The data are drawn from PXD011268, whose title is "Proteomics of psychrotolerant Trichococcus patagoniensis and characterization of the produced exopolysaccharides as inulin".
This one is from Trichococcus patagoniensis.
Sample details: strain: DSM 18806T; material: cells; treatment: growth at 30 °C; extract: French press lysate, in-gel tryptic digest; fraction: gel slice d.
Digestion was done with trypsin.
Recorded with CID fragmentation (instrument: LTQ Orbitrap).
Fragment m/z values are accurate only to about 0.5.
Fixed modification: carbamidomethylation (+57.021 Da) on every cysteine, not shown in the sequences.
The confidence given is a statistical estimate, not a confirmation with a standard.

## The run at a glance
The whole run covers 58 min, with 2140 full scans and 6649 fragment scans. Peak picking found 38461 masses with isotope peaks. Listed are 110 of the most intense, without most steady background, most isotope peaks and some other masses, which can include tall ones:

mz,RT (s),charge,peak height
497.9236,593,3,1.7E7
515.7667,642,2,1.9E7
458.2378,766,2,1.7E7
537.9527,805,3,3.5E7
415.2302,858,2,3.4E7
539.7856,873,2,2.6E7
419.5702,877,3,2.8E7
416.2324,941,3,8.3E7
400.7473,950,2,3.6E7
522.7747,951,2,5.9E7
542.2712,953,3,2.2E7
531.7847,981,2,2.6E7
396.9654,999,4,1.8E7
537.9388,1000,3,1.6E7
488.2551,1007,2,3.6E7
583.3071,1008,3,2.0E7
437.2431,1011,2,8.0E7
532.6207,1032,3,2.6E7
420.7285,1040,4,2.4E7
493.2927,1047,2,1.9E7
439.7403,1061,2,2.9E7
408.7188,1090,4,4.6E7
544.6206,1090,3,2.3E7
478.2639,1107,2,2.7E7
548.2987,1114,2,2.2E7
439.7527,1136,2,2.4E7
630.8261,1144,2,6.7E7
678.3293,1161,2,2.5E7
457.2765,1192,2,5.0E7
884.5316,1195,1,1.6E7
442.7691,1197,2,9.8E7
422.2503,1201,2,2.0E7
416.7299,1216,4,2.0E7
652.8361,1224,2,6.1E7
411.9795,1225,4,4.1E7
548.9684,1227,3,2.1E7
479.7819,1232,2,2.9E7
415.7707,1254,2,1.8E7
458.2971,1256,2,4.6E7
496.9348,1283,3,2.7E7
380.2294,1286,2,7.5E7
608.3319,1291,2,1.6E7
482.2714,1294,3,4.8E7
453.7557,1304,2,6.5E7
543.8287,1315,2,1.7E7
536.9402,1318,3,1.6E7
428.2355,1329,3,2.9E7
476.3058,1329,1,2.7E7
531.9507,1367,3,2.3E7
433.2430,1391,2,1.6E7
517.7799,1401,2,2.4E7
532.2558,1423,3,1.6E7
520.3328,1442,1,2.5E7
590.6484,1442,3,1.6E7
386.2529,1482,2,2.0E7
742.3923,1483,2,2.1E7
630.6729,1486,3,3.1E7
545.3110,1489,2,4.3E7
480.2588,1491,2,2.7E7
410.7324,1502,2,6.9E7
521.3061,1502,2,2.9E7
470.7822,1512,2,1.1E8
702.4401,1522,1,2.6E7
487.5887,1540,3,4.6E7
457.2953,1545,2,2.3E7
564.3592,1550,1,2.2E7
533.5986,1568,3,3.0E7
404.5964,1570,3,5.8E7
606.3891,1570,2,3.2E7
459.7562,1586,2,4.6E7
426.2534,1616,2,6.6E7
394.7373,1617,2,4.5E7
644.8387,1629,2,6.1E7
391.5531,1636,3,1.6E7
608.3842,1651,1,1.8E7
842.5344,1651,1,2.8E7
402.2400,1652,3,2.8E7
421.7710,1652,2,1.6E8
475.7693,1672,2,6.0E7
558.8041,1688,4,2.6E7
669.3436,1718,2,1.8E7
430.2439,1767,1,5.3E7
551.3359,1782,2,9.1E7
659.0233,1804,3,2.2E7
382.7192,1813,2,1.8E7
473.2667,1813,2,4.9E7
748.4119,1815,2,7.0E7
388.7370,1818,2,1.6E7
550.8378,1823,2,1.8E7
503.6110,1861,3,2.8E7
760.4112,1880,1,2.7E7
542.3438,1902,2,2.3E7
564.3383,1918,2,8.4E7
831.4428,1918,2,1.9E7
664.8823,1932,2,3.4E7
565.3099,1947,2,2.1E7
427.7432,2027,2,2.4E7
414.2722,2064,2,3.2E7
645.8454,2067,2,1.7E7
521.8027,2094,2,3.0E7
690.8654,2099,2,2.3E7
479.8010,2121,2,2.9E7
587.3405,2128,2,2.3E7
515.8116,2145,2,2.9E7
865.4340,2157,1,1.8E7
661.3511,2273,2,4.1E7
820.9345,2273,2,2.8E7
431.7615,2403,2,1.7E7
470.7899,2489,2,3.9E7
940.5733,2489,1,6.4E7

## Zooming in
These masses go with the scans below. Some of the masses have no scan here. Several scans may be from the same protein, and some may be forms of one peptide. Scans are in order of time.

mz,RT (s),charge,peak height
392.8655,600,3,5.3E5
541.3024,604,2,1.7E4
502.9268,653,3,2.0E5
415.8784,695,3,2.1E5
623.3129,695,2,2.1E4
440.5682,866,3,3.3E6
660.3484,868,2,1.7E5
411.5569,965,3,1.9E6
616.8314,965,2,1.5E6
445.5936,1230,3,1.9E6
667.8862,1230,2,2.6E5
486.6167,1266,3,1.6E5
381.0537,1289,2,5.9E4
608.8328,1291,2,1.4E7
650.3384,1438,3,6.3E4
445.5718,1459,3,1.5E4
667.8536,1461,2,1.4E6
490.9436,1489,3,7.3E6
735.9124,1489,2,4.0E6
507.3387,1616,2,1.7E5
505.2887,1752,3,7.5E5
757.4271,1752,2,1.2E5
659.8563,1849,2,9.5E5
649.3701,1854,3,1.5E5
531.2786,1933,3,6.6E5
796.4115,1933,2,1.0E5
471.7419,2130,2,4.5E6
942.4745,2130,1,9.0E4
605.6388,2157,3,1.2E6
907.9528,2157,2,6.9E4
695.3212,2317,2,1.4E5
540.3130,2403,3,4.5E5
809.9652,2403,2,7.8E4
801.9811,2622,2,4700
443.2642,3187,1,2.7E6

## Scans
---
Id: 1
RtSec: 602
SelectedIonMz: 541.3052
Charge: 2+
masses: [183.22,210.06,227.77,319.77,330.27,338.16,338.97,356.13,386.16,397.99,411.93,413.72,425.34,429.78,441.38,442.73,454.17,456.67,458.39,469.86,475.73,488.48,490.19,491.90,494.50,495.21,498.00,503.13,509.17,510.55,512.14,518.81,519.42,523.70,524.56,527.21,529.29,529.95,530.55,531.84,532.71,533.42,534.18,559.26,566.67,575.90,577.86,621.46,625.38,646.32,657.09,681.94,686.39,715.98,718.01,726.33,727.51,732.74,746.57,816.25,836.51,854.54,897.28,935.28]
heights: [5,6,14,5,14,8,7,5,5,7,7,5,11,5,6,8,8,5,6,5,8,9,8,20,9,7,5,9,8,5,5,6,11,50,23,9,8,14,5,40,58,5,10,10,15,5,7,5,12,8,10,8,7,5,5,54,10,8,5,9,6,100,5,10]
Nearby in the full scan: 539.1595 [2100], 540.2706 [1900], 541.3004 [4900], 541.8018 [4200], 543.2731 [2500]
Peptide call: VKQTTVSYR (0.99)
Assigned peaks: 210.06 is b2-H2O; 356.13 is b3; 425.34 is y3; 491.90 is y8++; 532.71 is precursor-H2O++; 625.38 is y5; 726.33 is y6; 836.51 is y7-H2O; 854.54 is y7

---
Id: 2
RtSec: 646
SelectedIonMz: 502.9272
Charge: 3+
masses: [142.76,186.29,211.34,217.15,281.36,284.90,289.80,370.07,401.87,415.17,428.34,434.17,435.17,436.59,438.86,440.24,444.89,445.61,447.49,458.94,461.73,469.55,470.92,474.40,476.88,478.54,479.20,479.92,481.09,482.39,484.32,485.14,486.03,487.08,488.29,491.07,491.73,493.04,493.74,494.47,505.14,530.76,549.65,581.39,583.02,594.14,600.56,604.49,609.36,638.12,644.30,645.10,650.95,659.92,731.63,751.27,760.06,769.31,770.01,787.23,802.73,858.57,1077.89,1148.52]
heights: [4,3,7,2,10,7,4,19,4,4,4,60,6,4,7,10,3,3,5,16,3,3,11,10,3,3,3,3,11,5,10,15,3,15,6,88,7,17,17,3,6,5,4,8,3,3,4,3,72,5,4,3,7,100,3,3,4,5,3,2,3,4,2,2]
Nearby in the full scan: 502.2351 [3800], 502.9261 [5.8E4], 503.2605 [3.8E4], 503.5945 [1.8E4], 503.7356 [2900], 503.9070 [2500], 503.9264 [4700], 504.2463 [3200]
Peptide call: STTPRPEGSFSKGR (0.99)
Assigned peaks: 370.07 is y7++; 434.17 is y8++; 440.24 is y12+++; 530.76 is b10++; 609.36 is y11++; 659.92 is y12++; 769.31 is b7

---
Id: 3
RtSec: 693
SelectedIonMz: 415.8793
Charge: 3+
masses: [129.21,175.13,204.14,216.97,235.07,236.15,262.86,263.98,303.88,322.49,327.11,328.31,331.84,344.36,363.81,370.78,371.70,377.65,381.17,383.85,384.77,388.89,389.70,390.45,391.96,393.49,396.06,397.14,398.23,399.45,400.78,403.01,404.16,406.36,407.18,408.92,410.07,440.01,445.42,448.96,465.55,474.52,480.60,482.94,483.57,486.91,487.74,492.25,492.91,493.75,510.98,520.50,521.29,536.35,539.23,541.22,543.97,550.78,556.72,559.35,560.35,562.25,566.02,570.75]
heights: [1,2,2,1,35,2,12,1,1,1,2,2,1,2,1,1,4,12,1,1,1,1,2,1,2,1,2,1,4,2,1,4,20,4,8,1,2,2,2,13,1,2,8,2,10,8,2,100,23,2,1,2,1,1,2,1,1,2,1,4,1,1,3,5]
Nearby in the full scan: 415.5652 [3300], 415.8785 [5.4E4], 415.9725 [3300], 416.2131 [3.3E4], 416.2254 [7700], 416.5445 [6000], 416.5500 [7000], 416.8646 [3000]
Peptide call: DFSAHQDKGLK (0.99)
Assigned peaks: 235.07 is a2; 262.86 is b2; 377.65 is y10+++; 404.16 is y7-H2O++ or b4-NH3; 448.96 is y8++; 483.57 is y9-H2O++ or y9-NH3++; 492.25 is y9++; 566.02 is y10++

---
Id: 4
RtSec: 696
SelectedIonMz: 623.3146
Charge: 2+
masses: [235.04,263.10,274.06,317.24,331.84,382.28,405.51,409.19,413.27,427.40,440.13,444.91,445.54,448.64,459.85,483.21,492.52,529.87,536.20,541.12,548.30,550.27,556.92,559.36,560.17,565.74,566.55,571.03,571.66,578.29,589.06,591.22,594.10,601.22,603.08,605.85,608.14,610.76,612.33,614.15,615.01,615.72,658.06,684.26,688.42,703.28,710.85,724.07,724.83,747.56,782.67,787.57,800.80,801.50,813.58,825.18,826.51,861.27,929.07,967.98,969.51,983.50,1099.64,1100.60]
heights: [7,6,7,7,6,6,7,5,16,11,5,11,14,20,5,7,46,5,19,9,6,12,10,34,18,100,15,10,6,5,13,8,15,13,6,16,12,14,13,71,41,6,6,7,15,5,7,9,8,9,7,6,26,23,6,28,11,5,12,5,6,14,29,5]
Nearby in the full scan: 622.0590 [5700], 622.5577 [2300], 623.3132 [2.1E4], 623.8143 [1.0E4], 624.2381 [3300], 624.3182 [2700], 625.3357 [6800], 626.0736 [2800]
Same neutral mass as scan 3, at another charge and at about the same time. The peaks in common include scan 3's b2, y9++ and y10++.
Peptide call: DFSAHQDKGLK (0.99)
Assigned peaks: 235.04 is a2; 263.10 is b2; 317.24 is y3; 413.27 is y7++; 427.40 is y4-H2O; 445.54 is y4; 492.52 is y9++; 550.27 is b10++; 565.74 is y10++; 614.15 is precursor-H2O++; 688.42 is y6; 801.50 is b7; 969.51 is b9-NH3; 983.50 is y9; 1099.64 is b10; 1100.60 is b10 13C

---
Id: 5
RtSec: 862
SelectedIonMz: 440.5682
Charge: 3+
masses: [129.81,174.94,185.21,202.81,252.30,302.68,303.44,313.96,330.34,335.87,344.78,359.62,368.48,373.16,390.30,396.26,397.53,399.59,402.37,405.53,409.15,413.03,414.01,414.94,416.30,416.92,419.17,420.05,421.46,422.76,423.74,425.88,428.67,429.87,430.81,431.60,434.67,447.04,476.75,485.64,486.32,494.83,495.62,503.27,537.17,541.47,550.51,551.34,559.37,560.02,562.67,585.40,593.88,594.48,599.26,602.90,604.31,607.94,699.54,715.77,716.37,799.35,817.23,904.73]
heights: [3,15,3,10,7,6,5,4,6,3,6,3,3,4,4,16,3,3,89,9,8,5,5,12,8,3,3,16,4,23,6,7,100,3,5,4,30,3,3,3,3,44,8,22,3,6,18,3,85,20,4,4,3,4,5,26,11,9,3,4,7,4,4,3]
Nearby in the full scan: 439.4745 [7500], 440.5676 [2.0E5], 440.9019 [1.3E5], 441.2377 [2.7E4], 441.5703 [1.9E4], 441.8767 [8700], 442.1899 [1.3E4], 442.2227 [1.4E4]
Peptide call: DSEDRLTSIKR (0.99)
Assigned peaks: 174.94 is y1 or a2; 202.81 is b2; 402.37 is y10+++; 409.15 is b7++; 416.30 is y3; 434.67 is precursor-H2O+++; 447.04 is b4; 494.83 is y8++; 503.27 is y4; 550.51 is y9-H2O++; 559.37 is y9++; 602.90 is y10++; 604.31 is y5; 716.37 is b6; 817.23 is b7

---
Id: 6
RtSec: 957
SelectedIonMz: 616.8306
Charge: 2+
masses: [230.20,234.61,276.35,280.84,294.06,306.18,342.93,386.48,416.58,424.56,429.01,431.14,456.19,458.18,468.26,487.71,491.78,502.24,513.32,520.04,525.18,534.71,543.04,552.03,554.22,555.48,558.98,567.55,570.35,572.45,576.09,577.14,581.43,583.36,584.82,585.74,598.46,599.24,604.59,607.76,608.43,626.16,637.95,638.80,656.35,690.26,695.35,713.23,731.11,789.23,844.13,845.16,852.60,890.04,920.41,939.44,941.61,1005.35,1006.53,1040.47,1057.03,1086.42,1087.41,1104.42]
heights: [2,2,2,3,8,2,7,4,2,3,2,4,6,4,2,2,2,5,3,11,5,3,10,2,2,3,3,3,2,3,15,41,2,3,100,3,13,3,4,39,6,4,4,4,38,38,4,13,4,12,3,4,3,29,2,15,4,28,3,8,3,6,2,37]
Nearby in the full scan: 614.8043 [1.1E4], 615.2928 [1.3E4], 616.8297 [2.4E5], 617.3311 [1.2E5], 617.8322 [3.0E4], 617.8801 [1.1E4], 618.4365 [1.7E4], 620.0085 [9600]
Peptide call: KVDTVLGPEM(ox)K (0.99)
Assigned peaks: 294.06 is y2; 342.93 is b3; 520.04 is y4; 525.18 is b5-H2O; 543.04 is b5; 577.14 is y5; 607.76 is precursor-H2O++; 656.35 is b6; 690.26 is y6; 695.35 is b7-H2O; 713.23 is b7; 789.23 is y7; 890.04 is y8; 939.44 is b9; 1005.35 is y9; 1006.53 is y9 13C; 1104.42 is y10

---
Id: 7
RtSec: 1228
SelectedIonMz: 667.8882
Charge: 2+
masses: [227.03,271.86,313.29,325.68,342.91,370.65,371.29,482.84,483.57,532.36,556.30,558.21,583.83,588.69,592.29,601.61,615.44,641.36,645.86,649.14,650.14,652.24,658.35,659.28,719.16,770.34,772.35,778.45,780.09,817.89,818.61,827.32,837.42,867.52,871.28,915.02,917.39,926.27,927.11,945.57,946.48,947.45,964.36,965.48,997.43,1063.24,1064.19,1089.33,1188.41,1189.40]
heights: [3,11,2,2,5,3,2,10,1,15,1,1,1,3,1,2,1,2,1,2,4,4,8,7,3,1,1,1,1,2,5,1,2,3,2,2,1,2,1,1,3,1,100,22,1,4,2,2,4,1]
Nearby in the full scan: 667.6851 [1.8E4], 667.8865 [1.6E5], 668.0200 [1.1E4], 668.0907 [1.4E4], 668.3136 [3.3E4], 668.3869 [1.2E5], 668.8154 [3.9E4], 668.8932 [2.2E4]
Peptide call: TGLVPSKSGVYVK (0.99)
Assigned peaks: 271.86 is b3; 342.91 is a4; 482.84 is y9++; 532.36 is y10++; 588.69 is y11++; 652.24 is y6; 867.52 is y8; 946.48 is y9-H2O; 947.45 is y9-H2O 13C; 964.36 is y9; 965.48 is y9 13C; 1063.24 is y10; 1064.19 is y10 13C; 1188.41 is b12; 1189.40 is b12 13C

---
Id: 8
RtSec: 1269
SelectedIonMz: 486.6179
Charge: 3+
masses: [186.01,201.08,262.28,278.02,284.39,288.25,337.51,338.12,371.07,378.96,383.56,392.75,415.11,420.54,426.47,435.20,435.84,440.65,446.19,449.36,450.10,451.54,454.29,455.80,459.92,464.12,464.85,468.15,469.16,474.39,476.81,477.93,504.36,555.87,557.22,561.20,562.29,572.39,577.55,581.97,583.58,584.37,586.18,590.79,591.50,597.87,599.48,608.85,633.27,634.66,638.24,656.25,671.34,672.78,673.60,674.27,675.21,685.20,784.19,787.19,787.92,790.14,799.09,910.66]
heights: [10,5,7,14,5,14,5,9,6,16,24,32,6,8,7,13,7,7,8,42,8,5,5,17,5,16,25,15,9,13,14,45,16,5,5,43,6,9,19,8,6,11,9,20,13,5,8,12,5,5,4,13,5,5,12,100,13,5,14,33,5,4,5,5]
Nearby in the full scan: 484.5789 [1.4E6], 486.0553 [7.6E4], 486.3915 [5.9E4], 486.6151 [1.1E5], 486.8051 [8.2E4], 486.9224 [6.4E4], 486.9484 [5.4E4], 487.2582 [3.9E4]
Peptide call: LKKVDTVLGPEMK (0.99)
Assigned peaks: 278.02 is y2; 338.12 is y6++; 392.75 is b7++; 449.36 is b8++; 477.93 is b9++; 504.36 is y4; 561.20 is y5; 562.29 is y5 13C; 584.37 is b5; 590.79 is b11++; 608.85 is y11++; 656.25 is b12++ or y6-H2O; 672.78 is y12++; 674.27 is y6; 675.21 is y6 13C

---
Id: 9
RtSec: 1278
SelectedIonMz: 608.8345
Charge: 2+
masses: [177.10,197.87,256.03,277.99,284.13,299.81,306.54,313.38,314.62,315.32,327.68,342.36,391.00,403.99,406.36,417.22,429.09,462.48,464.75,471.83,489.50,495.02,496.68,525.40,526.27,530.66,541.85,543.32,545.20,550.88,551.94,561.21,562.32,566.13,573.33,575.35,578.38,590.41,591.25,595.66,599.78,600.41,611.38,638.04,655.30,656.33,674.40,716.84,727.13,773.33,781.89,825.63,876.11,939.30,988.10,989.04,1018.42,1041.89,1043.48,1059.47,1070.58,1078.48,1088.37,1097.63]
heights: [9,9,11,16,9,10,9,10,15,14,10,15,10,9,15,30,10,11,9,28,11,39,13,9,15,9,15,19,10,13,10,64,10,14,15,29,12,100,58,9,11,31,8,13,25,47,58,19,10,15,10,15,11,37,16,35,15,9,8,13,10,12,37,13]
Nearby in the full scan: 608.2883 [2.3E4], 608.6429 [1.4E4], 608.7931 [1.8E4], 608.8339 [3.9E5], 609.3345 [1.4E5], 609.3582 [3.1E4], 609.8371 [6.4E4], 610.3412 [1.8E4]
Compared with scan 6, this peptide measures about 15.99 Da lighter. Shared peaks include that scan's b5, b6 and b9. Shifted by that mass: scan 6's y2 to 277.99, y5 to 561.21, y6 to 674.40, y7 to 773.33, y10 to 1088.37.
Peptide call: KVDTVLGPEMK (0.99)
Assigned peaks: 277.99 is y2; 495.02 is y9++; 526.27 is b5-NH3; 543.32 is b5; 561.21 is y5; 562.32 is y5 13C; 599.78 is precursor-H2O++; 656.33 is b6; 674.40 is y6; 773.33 is y7; 939.30 is b9; 1070.58 is b10; 1088.37 is y10

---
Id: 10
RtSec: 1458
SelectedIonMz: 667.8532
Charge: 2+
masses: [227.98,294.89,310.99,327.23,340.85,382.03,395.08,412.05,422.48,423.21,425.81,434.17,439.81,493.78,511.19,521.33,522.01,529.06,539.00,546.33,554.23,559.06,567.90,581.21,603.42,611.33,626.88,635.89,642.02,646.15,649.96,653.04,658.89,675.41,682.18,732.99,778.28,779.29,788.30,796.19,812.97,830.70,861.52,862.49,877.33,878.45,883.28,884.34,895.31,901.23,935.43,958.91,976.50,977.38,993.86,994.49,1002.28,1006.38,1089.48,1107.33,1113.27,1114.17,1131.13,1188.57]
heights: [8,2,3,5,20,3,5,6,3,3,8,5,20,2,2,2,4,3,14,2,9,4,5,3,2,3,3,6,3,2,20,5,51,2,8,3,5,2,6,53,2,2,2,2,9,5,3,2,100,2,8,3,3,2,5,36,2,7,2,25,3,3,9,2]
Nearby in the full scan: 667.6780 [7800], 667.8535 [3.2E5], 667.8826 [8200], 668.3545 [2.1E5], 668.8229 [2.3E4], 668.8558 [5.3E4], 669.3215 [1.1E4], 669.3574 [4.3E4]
Peptide call: INLVVNTM(ox)TEGK (0.99)
Assigned peaks: 227.98 is b2; 340.85 is b3; 412.05 is a4; 423.21 is b4-NH3; 434.17 is y4; 439.81 is b4 or y8-NH3++; 511.19 is a5; 522.01 is b5-NH3; 539.00 is b5; 554.23 is y10++; 581.21 is y5; 611.33 is y11++; 658.89 is precursor-H2O++; 682.18 is y6; 778.28 is y7-H2O; 796.19 is y7; 877.33 is y8-H2O; 878.45 is y8-H2O 13C; 883.28 is b8-H2O; 895.31 is y8; 901.23 is b8; 994.49 is y9; 1002.28 is b9; 1107.33 is y10; 1113.27 is b10-H2O; 1114.17 is b10-H2O 13C; 1131.13 is b10; 1188.57 is b11

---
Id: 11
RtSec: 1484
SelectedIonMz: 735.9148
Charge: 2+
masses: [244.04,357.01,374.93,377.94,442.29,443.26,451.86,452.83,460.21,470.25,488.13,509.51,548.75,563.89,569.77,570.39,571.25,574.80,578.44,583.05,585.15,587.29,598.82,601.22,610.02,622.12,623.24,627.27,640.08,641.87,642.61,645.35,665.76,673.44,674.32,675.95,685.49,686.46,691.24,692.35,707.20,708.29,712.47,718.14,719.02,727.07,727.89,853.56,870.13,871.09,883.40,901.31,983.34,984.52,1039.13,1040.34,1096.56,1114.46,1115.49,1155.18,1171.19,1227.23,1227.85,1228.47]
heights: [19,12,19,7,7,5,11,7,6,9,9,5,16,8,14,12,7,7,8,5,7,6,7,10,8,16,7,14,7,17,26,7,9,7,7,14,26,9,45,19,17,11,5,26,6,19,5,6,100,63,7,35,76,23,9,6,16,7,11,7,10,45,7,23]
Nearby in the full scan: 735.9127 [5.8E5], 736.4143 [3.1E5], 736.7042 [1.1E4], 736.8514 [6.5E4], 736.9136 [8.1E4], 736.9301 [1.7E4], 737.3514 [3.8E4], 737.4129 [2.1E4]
Peptide call: STGEIIGKDVNLPK (0.99)
Assigned peaks: 244.04 is y2; 357.01 is y3 or b4-H2O; 374.93 is b4; 460.21 is a5; 470.25 is b5-H2O; 488.13 is b5; 548.75 is y10++ or b11-H2O++; 570.39 is y5; 583.05 is b6-H2O; 601.22 is b6; 640.08 is b7-H2O; 641.87 is y12++; 727.07 is precursor-H2O++; 870.13 is y8; 871.09 is y8 13C; 883.40 is b9-H2O; 901.31 is b9; 983.34 is y9; 984.52 is y9 13C; 1096.56 is y10; 1114.46 is b11; 1227.23 is b12

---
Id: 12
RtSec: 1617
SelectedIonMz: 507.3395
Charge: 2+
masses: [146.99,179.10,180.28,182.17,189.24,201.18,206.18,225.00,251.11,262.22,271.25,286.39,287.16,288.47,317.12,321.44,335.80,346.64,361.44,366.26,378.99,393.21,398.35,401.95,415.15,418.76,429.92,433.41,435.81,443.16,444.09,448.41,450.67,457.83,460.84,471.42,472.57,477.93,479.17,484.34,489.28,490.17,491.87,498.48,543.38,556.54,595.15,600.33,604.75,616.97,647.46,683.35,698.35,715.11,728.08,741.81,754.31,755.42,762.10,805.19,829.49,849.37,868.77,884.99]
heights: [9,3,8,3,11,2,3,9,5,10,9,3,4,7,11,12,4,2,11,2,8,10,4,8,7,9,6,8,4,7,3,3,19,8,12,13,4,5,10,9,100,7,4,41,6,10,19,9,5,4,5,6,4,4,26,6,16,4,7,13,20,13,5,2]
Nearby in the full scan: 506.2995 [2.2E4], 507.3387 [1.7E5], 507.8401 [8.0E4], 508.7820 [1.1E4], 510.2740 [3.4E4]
Peptide call: LATKGILGLK (0.99)
Assigned peaks: 146.99 is y1; 317.12 is y3; 415.15 is y8++; 450.67 is y9++; 498.48 is precursor-H2O++; 543.38 is y5; 600.33 is y6; 754.31 is b8; 755.42 is b8 13C; 829.49 is y8

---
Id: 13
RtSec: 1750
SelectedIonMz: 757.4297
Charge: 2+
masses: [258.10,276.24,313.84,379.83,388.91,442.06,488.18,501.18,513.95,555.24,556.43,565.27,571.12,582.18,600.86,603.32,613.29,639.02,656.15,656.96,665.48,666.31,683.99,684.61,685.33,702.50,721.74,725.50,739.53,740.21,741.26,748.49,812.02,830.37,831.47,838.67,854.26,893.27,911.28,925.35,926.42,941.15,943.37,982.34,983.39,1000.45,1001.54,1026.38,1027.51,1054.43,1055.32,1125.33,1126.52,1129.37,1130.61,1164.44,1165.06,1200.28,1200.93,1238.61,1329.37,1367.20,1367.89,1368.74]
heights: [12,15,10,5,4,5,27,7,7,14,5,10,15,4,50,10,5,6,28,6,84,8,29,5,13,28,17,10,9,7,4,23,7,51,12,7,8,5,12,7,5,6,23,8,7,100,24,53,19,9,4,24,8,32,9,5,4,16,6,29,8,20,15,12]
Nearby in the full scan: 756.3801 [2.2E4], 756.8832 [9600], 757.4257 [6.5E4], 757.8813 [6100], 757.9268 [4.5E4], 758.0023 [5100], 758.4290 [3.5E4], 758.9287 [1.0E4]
Peptide call: ALEAEGIKVDVIEK (0.99)
Assigned peaks: 276.24 is y2; 313.84 is b3; 388.91 is y3; 488.18 is y4; 565.27 is y10++; 571.12 is b6; 600.86 is y11++; 603.32 is y5; 656.15 is a7 or y12-H2O++; 665.48 is y12++; 685.33 is y6-NH3; 702.50 is y6; 721.74 is y13++; 748.49 is precursor-H2O++; 830.37 is y7; 831.47 is y7 13C; 893.27 is b9-H2O; 911.28 is b9; 925.35 is y8-H2O; 943.37 is y8; 1000.45 is y9; 1001.54 is y9 13C; 1026.38 is b10; 1027.51 is b10 13C; 1125.33 is b11; 1126.52 is b11 13C; 1129.37 is y10; 1238.61 is b12

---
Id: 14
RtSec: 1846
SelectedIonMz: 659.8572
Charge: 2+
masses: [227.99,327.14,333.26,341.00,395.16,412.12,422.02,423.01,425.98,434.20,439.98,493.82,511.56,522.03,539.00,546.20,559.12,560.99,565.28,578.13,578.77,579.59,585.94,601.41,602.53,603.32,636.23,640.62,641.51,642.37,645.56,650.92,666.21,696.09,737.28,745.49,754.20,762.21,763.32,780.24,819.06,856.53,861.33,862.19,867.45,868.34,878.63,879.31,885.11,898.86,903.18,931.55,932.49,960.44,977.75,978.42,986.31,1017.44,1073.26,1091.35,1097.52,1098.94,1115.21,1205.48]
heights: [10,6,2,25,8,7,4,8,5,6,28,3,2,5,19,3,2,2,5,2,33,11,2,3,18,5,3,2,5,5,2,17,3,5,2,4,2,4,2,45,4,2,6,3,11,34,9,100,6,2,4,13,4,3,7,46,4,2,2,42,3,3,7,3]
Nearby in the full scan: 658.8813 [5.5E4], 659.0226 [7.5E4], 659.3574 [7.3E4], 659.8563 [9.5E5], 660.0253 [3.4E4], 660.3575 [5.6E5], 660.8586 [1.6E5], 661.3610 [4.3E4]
Relative to scan 10, this peptide measures about 15.99 Da lighter. The peaks in common include that scan's b2, b3, b5 and y4. Moved by the same mass: scan 10's b9 to 986.31, y6 to 666.21, y7 to 780.24, y8 to 879.31, y9 to 978.42.
Peptide call: INLVVNTMTEGK (0.99)
Assigned peaks: 227.99 is b2; 341.00 is b3; 412.12 is a4; 422.02 is b4-H2O; 423.01 is b4-NH3; 434.20 is y4; 439.98 is b4 or y8++; 522.03 is b5-NH3; 539.00 is b5; 546.20 is y10++; 636.23 is b6-NH3; 650.92 is precursor-H2O++; 666.21 is y6; 737.28 is b7-NH3; 754.20 is b7; 762.21 is y7-H2O; 763.32 is y7-H2O 13C; 780.24 is y7; 861.33 is y8-H2O; 867.45 is b8-H2O; 868.34 is b8-NH3; 879.31 is y8; 978.42 is y9; 986.31 is b9; 1091.35 is y10; 1205.48 is y11

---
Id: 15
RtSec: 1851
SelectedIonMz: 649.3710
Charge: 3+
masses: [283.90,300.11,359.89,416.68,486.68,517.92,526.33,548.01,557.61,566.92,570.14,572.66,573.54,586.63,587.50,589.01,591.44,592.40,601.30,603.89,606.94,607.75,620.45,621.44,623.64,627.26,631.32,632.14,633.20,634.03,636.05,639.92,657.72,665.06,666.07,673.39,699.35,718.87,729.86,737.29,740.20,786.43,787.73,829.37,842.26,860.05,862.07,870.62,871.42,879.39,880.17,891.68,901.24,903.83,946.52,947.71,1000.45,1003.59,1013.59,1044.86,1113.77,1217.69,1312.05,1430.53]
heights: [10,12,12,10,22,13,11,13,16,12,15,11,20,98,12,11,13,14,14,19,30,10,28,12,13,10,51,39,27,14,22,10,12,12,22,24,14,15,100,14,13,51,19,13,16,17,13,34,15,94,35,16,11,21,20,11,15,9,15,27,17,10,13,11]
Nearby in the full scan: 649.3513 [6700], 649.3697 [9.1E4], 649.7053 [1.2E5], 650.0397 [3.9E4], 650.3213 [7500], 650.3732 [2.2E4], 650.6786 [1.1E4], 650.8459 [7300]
Peptide call: STGEIIGKDVNLPKALYK (0.90)
Assigned peaks: 586.63 is y16+++; 601.30 is b6; 673.39 is y12++; 729.86 is y13++; 786.43 is b8 or y14++; 870.62 is y16-H2O++; 879.39 is y16++; 891.68 is b17-H2O++; 946.52 is y8; 947.71 is y8 13C; 1000.45 is b10

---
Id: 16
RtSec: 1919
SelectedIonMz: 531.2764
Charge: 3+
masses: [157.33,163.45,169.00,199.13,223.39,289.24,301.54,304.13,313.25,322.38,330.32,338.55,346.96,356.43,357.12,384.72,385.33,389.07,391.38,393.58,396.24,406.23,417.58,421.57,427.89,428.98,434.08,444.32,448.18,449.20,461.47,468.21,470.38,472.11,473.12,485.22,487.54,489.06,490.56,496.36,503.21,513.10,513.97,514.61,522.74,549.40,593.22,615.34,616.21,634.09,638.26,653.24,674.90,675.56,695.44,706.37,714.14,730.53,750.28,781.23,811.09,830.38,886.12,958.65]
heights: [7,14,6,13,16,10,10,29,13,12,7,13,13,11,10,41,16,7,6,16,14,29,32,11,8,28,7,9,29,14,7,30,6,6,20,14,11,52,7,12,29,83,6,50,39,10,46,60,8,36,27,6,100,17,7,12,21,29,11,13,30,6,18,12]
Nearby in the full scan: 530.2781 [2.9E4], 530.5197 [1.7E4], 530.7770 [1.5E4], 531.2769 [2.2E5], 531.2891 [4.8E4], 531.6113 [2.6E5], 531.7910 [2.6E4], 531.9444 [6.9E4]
Peptide call: SGVYVKM(ox)PVFSFSK (0.99)
Assigned peaks: 389.07 is b4-H2O; 391.38 is b7++; 406.23 is y7++; 468.21 is y4; 489.06 is b9++; 593.22 is y10++; 615.34 is y5; 634.09 is b6; 674.90 is y11++; 714.14 is y6; 781.23 is b7; 811.09 is y7

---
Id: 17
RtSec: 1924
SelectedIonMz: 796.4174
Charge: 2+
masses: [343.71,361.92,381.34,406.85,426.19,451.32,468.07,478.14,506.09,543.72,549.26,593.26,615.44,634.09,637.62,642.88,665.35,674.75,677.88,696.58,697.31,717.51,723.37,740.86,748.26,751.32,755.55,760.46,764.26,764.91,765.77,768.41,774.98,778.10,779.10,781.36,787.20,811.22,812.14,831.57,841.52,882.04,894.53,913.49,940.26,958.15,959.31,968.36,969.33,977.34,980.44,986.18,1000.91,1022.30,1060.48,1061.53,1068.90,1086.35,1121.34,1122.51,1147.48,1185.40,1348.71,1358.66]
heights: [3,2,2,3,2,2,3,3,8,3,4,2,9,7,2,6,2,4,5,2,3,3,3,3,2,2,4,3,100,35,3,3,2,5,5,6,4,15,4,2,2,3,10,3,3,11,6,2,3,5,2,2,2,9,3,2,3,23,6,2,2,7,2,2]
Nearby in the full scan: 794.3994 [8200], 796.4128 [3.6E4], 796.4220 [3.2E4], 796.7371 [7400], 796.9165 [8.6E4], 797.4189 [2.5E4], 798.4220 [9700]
Same neutral mass as scan 16, at another charge and at about the same time. The peaks in common include that scan's b6, y4, y7 and y11++.
Peptide call: SGVYVKM(ox)PVFSFSK (0.99)
Assigned peaks: 406.85 is b4; 468.07 is y4; 478.14 is a5; 506.09 is b5; 543.72 is y9++; 634.09 is b6; 674.75 is y11++; 764.26 is b7-NH3; 787.20 is precursor-H2O++; 811.22 is y7; 812.14 is y7 13C; 940.26 is y8-H2O; 958.15 is y8; 977.34 is b9; 1086.35 is y9; 1185.40 is y10

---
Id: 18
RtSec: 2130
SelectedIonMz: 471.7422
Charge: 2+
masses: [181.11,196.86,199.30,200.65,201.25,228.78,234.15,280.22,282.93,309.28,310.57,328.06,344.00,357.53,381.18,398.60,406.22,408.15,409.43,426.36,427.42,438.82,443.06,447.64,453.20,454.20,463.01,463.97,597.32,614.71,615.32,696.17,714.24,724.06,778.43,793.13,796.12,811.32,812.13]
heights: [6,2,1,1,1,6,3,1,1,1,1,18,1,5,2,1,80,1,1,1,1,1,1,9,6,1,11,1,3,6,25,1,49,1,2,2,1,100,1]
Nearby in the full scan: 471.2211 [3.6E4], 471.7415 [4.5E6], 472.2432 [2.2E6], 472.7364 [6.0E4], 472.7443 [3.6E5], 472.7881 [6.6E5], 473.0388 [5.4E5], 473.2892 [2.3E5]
Compared with scan 16, the neutral mass is about 649.34 Da lighter. The peaks in common include that scan's y5, y6, y7 and y7++.
Peptide call: MPVFSFSK (0.99)
Assigned peaks: 228.78 is b2; 234.15 is y2; 328.06 is b3; 357.53 is y6++; 381.18 is y3; 406.22 is y7++; 597.32 is y5-H2O; 615.32 is y5; 714.24 is y6; 811.32 is y7; 812.13 is y7 13C

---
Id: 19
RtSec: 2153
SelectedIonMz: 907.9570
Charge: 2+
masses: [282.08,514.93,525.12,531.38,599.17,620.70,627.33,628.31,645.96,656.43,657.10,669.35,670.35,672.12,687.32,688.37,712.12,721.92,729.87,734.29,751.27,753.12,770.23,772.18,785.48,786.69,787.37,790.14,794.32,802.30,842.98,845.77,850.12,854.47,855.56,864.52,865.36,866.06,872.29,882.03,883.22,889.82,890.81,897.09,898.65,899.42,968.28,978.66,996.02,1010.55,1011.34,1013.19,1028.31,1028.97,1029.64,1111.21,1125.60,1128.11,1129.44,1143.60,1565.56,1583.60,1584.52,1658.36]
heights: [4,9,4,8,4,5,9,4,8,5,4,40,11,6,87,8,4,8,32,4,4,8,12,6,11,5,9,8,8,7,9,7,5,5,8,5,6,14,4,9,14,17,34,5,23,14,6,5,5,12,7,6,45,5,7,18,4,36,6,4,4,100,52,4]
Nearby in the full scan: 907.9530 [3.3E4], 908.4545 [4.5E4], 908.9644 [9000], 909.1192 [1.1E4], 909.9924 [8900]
Peptide call: INENSNDILDAIRDGR (0.90)
Assigned peaks: 514.93 is y9++; 599.17 is y5-NH3; 672.12 is b6; 687.32 is y6; 688.37 is y6 13C; 729.87 is y13++; 770.23 is b7-NH3; 787.37 is b7; 794.32 is y14++; 802.30 is y7; 872.29 is a8; 883.22 is b8-NH3; 898.65 is precursor-H2O++; 1010.55 is y9-H2O; 1013.19 is b9; 1028.31 is y9; 1111.21 is b10-NH3; 1125.60 is y10-H2O; 1128.11 is b10; 1143.60 is y10; 1565.56 is b14-H2O; 1583.60 is b14; 1584.52 is b14 13C

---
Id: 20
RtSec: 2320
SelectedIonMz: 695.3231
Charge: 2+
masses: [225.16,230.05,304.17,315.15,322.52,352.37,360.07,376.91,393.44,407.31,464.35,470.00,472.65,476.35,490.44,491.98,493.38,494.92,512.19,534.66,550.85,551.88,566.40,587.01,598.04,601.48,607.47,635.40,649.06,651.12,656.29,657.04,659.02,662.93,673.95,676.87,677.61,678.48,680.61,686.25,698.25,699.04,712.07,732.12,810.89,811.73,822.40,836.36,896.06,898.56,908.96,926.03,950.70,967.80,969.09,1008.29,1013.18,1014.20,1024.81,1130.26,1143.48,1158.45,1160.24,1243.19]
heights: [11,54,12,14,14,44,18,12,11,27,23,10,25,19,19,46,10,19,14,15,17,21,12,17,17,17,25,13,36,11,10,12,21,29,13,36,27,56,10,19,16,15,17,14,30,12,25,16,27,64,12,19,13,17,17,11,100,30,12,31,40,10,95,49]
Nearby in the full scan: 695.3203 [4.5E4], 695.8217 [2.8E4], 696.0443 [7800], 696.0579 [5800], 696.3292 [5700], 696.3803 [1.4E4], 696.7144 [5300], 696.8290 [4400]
Peptide call: NDFDSLM(ox)SGFLK (0.99)
Assigned peaks: 230.05 is b2; 360.07 is b3-NH3; 376.91 is b3; 407.31 is y3; 464.35 is y4; 491.98 is b4; 686.25 is precursor-H2O++; 698.25 is y6; 898.56 is y8; 926.03 is b8; 1013.18 is y9; 1014.20 is y9 13C; 1130.26 is b10; 1160.24 is y10; 1243.19 is b11

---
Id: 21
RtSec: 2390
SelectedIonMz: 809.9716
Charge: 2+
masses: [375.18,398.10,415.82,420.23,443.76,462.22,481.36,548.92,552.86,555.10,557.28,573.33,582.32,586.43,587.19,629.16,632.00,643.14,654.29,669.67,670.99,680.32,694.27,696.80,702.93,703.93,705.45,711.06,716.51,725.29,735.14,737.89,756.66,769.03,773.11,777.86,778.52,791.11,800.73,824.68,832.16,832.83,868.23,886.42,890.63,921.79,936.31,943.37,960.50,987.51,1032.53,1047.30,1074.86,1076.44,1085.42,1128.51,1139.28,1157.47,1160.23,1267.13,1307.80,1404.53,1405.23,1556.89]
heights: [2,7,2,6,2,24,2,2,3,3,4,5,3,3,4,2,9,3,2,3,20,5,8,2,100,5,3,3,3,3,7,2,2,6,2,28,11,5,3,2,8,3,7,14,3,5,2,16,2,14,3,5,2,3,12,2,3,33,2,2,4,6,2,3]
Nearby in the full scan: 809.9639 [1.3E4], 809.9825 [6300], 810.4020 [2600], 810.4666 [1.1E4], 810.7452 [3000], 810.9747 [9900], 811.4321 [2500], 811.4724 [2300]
Peptide call: TIPFLSKVTGIPM(ox)AK (0.99)
Assigned peaks: 462.22 is y4; 632.00 is y6; 654.29 is y12++; 694.27 is y13-H2O++ or y13-NH3++; 702.93 is y13++; 800.73 is precursor-H2O++; 832.16 is y8; 868.23 is b8-H2O; 886.42 is b8; 943.37 is y9-NH3; 960.50 is y9; 987.51 is b9; 1047.30 is y10; 1157.47 is b11; 1404.53 is y13

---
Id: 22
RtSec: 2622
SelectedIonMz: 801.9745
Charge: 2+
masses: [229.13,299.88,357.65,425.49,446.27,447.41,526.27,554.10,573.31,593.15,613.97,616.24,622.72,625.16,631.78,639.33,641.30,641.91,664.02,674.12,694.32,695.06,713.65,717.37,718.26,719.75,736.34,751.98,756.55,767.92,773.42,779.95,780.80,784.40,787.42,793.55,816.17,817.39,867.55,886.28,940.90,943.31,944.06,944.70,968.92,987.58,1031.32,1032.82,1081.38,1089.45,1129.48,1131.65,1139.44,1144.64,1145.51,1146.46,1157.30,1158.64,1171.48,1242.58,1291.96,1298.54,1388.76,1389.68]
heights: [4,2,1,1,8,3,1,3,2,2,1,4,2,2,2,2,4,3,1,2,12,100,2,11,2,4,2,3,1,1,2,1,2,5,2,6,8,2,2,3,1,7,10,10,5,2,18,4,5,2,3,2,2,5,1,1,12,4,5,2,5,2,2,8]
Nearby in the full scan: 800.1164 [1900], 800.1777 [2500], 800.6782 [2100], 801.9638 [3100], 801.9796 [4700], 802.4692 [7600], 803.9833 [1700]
Compared with scan 21, this peptide measures about 15.99 Da lighter. The peaks in common include scan 21's b8, b9 and b11. Shifted by that mass: scan 21's y4 to 446.27, y6 to 616.24, y8 to 816.17, y9 to 944.70, y10 to 1031.32.
Peptide call: TIPFLSKVTGIPMAK (0.99)
Assigned peaks: 446.27 is y4; 447.41 is y4 13C; 554.10 is b5-H2O; 616.24 is y6; 641.30 is b6-H2O; 695.06 is y13++; 717.37 is y7; 718.26 is y7 13C; 787.42 is b7; 816.17 is y8; 886.28 is b8; 944.70 is y9; 987.58 is b9; 1031.32 is y10; 1144.64 is y11; 1145.51 is y11 13C; 1157.30 is b11; 1388.76 is y13

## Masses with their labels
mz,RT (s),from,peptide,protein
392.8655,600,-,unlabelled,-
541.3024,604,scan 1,VKQTTVSYR,DNA-binding response OmpR family regulator (A0A2T5ILF3)
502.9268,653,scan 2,STTPRPEGSFSKGR,S1 RNA binding domain protein (A0A2T5IPA4)
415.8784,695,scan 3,DFSAHQDKGLK,S1 RNA binding domain protein (A0A2T5IPA4)
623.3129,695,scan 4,DFSAHQDKGLK,S1 RNA binding domain protein (A0A2T5IPA4)
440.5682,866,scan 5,DSEDRLTSIKR,S1 RNA binding domain protein (A0A2T5IPA4)
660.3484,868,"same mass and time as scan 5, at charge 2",DSEDRLTSIKR,S1 RNA binding domain protein (A0A2T5IPA4)
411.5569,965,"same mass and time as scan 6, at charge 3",KVDTVLGPEM(ox)K,carbamoyl-phosphate synthase (glutamine-hydrolyzing) (A0A2T5I7R2)
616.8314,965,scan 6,KVDTVLGPEM(ox)K,carbamoyl-phosphate synthase (glutamine-hydrolyzing) (A0A2T5I7R2)
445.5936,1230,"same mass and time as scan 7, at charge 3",TGLVPSKSGVYVK,carbamoyl-phosphate synthase (glutamine-hydrolyzing) (A0A2T5I7R2)
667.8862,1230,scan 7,TGLVPSKSGVYVK,carbamoyl-phosphate synthase (glutamine-hydrolyzing) (A0A2T5I7R2)
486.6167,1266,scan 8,LKKVDTVLGPEMK,carbamoyl-phosphate synthase (glutamine-hydrolyzing) (A0A2T5I7R2)
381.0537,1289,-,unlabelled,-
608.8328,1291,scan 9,KVDTVLGPEMK,carbamoyl-phosphate synthase (glutamine-hydrolyzing) (A0A2T5I7R2)
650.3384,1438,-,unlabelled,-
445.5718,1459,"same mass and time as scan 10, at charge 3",INLVVNTM(ox)TEGK,carbamoyl-phosphate synthase (glutamine-hydrolyzing) (A0A2T5I7R2)
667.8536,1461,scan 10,INLVVNTM(ox)TEGK,carbamoyl-phosphate synthase (glutamine-hydrolyzing) (A0A2T5I7R2)
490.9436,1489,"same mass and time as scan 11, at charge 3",STGEIIGKDVNLPK,carbamoyl-phosphate synthase (glutamine-hydrolyzing) (A0A2T5I7R2)
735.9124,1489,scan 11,STGEIIGKDVNLPK,carbamoyl-phosphate synthase (glutamine-hydrolyzing) (A0A2T5I7R2)
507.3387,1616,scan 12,LATKGILGLK,carbamoyl-phosphate synthase (glutamine-hydrolyzing) (A0A2T5I7R2)
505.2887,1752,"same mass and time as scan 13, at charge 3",ALEAEGIKVDVIEK,carbamoyl-phosphate synthase (glutamine-hydrolyzing) (A0A2T5I7R2)
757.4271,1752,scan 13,ALEAEGIKVDVIEK,carbamoyl-phosphate synthase (glutamine-hydrolyzing) (A0A2T5I7R2)
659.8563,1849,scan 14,INLVVNTMTEGK,carbamoyl-phosphate synthase (glutamine-hydrolyzing) (A0A2T5I7R2)
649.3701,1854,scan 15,STGEIIGKDVNLPKALYK,carbamoyl-phosphate synthase (glutamine-hydrolyzing) (A0A2T5I7R2)
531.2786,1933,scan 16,SGVYVKM(ox)PVFSFSK,carbamoyl-phosphate synthase (glutamine-hydrolyzing) (A0A2T5I7R2)
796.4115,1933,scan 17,SGVYVKM(ox)PVFSFSK,carbamoyl-phosphate synthase (glutamine-hydrolyzing) (A0A2T5I7R2)
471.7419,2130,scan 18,MPVFSFSK,carbamoyl-phosphate synthase (glutamine-hydrolyzing) (A0A2T5I7R2)
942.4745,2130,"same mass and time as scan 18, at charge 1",MPVFSFSK,carbamoyl-phosphate synthase (glutamine-hydrolyzing) (A0A2T5I7R2)
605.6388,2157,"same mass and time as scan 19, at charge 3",INENSNDILDAIRDGR,carbamoyl-phosphate synthase (glutamine-hydrolyzing) (A0A2T5I7R2)
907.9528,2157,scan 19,INENSNDILDAIRDGR,carbamoyl-phosphate synthase (glutamine-hydrolyzing) (A0A2T5I7R2)
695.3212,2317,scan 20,NDFDSLM(ox)SGFLK,S1 RNA binding domain protein (A0A2T5IPA4)
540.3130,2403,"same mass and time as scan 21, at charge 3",TIPFLSKVTGIPM(ox)AK,carbamoyl-phosphate synthase (glutamine-hydrolyzing) (A0A2T5I7R2)
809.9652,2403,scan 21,TIPFLSKVTGIPM(ox)AK,carbamoyl-phosphate synthase (glutamine-hydrolyzing) (A0A2T5I7R2)
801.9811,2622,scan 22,TIPFLSKVTGIPMAK,carbamoyl-phosphate synthase (glutamine-hydrolyzing) (A0A2T5I7R2)
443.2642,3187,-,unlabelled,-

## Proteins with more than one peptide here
- Scans 2, 3, 4, 5 and 20: 4 peptides of S1 RNA binding domain protein (C8U37_10341, A0A2T5IPA4). These scans cover residues 97-110 and 112-145 of its 159 residues.
- Scans 6, 7, 8, 9, 10, 11, 12, 13, 14, 15, 16, 17, 18, 19, 21 and 22: 12 peptides of carbamoyl-phosphate synthase (glutamine-hydrolyzing) (C8U37_1349, A0A2T5I7R2). These scans cover residues 58-82, 90-141 and 191-232 of its 278 residues.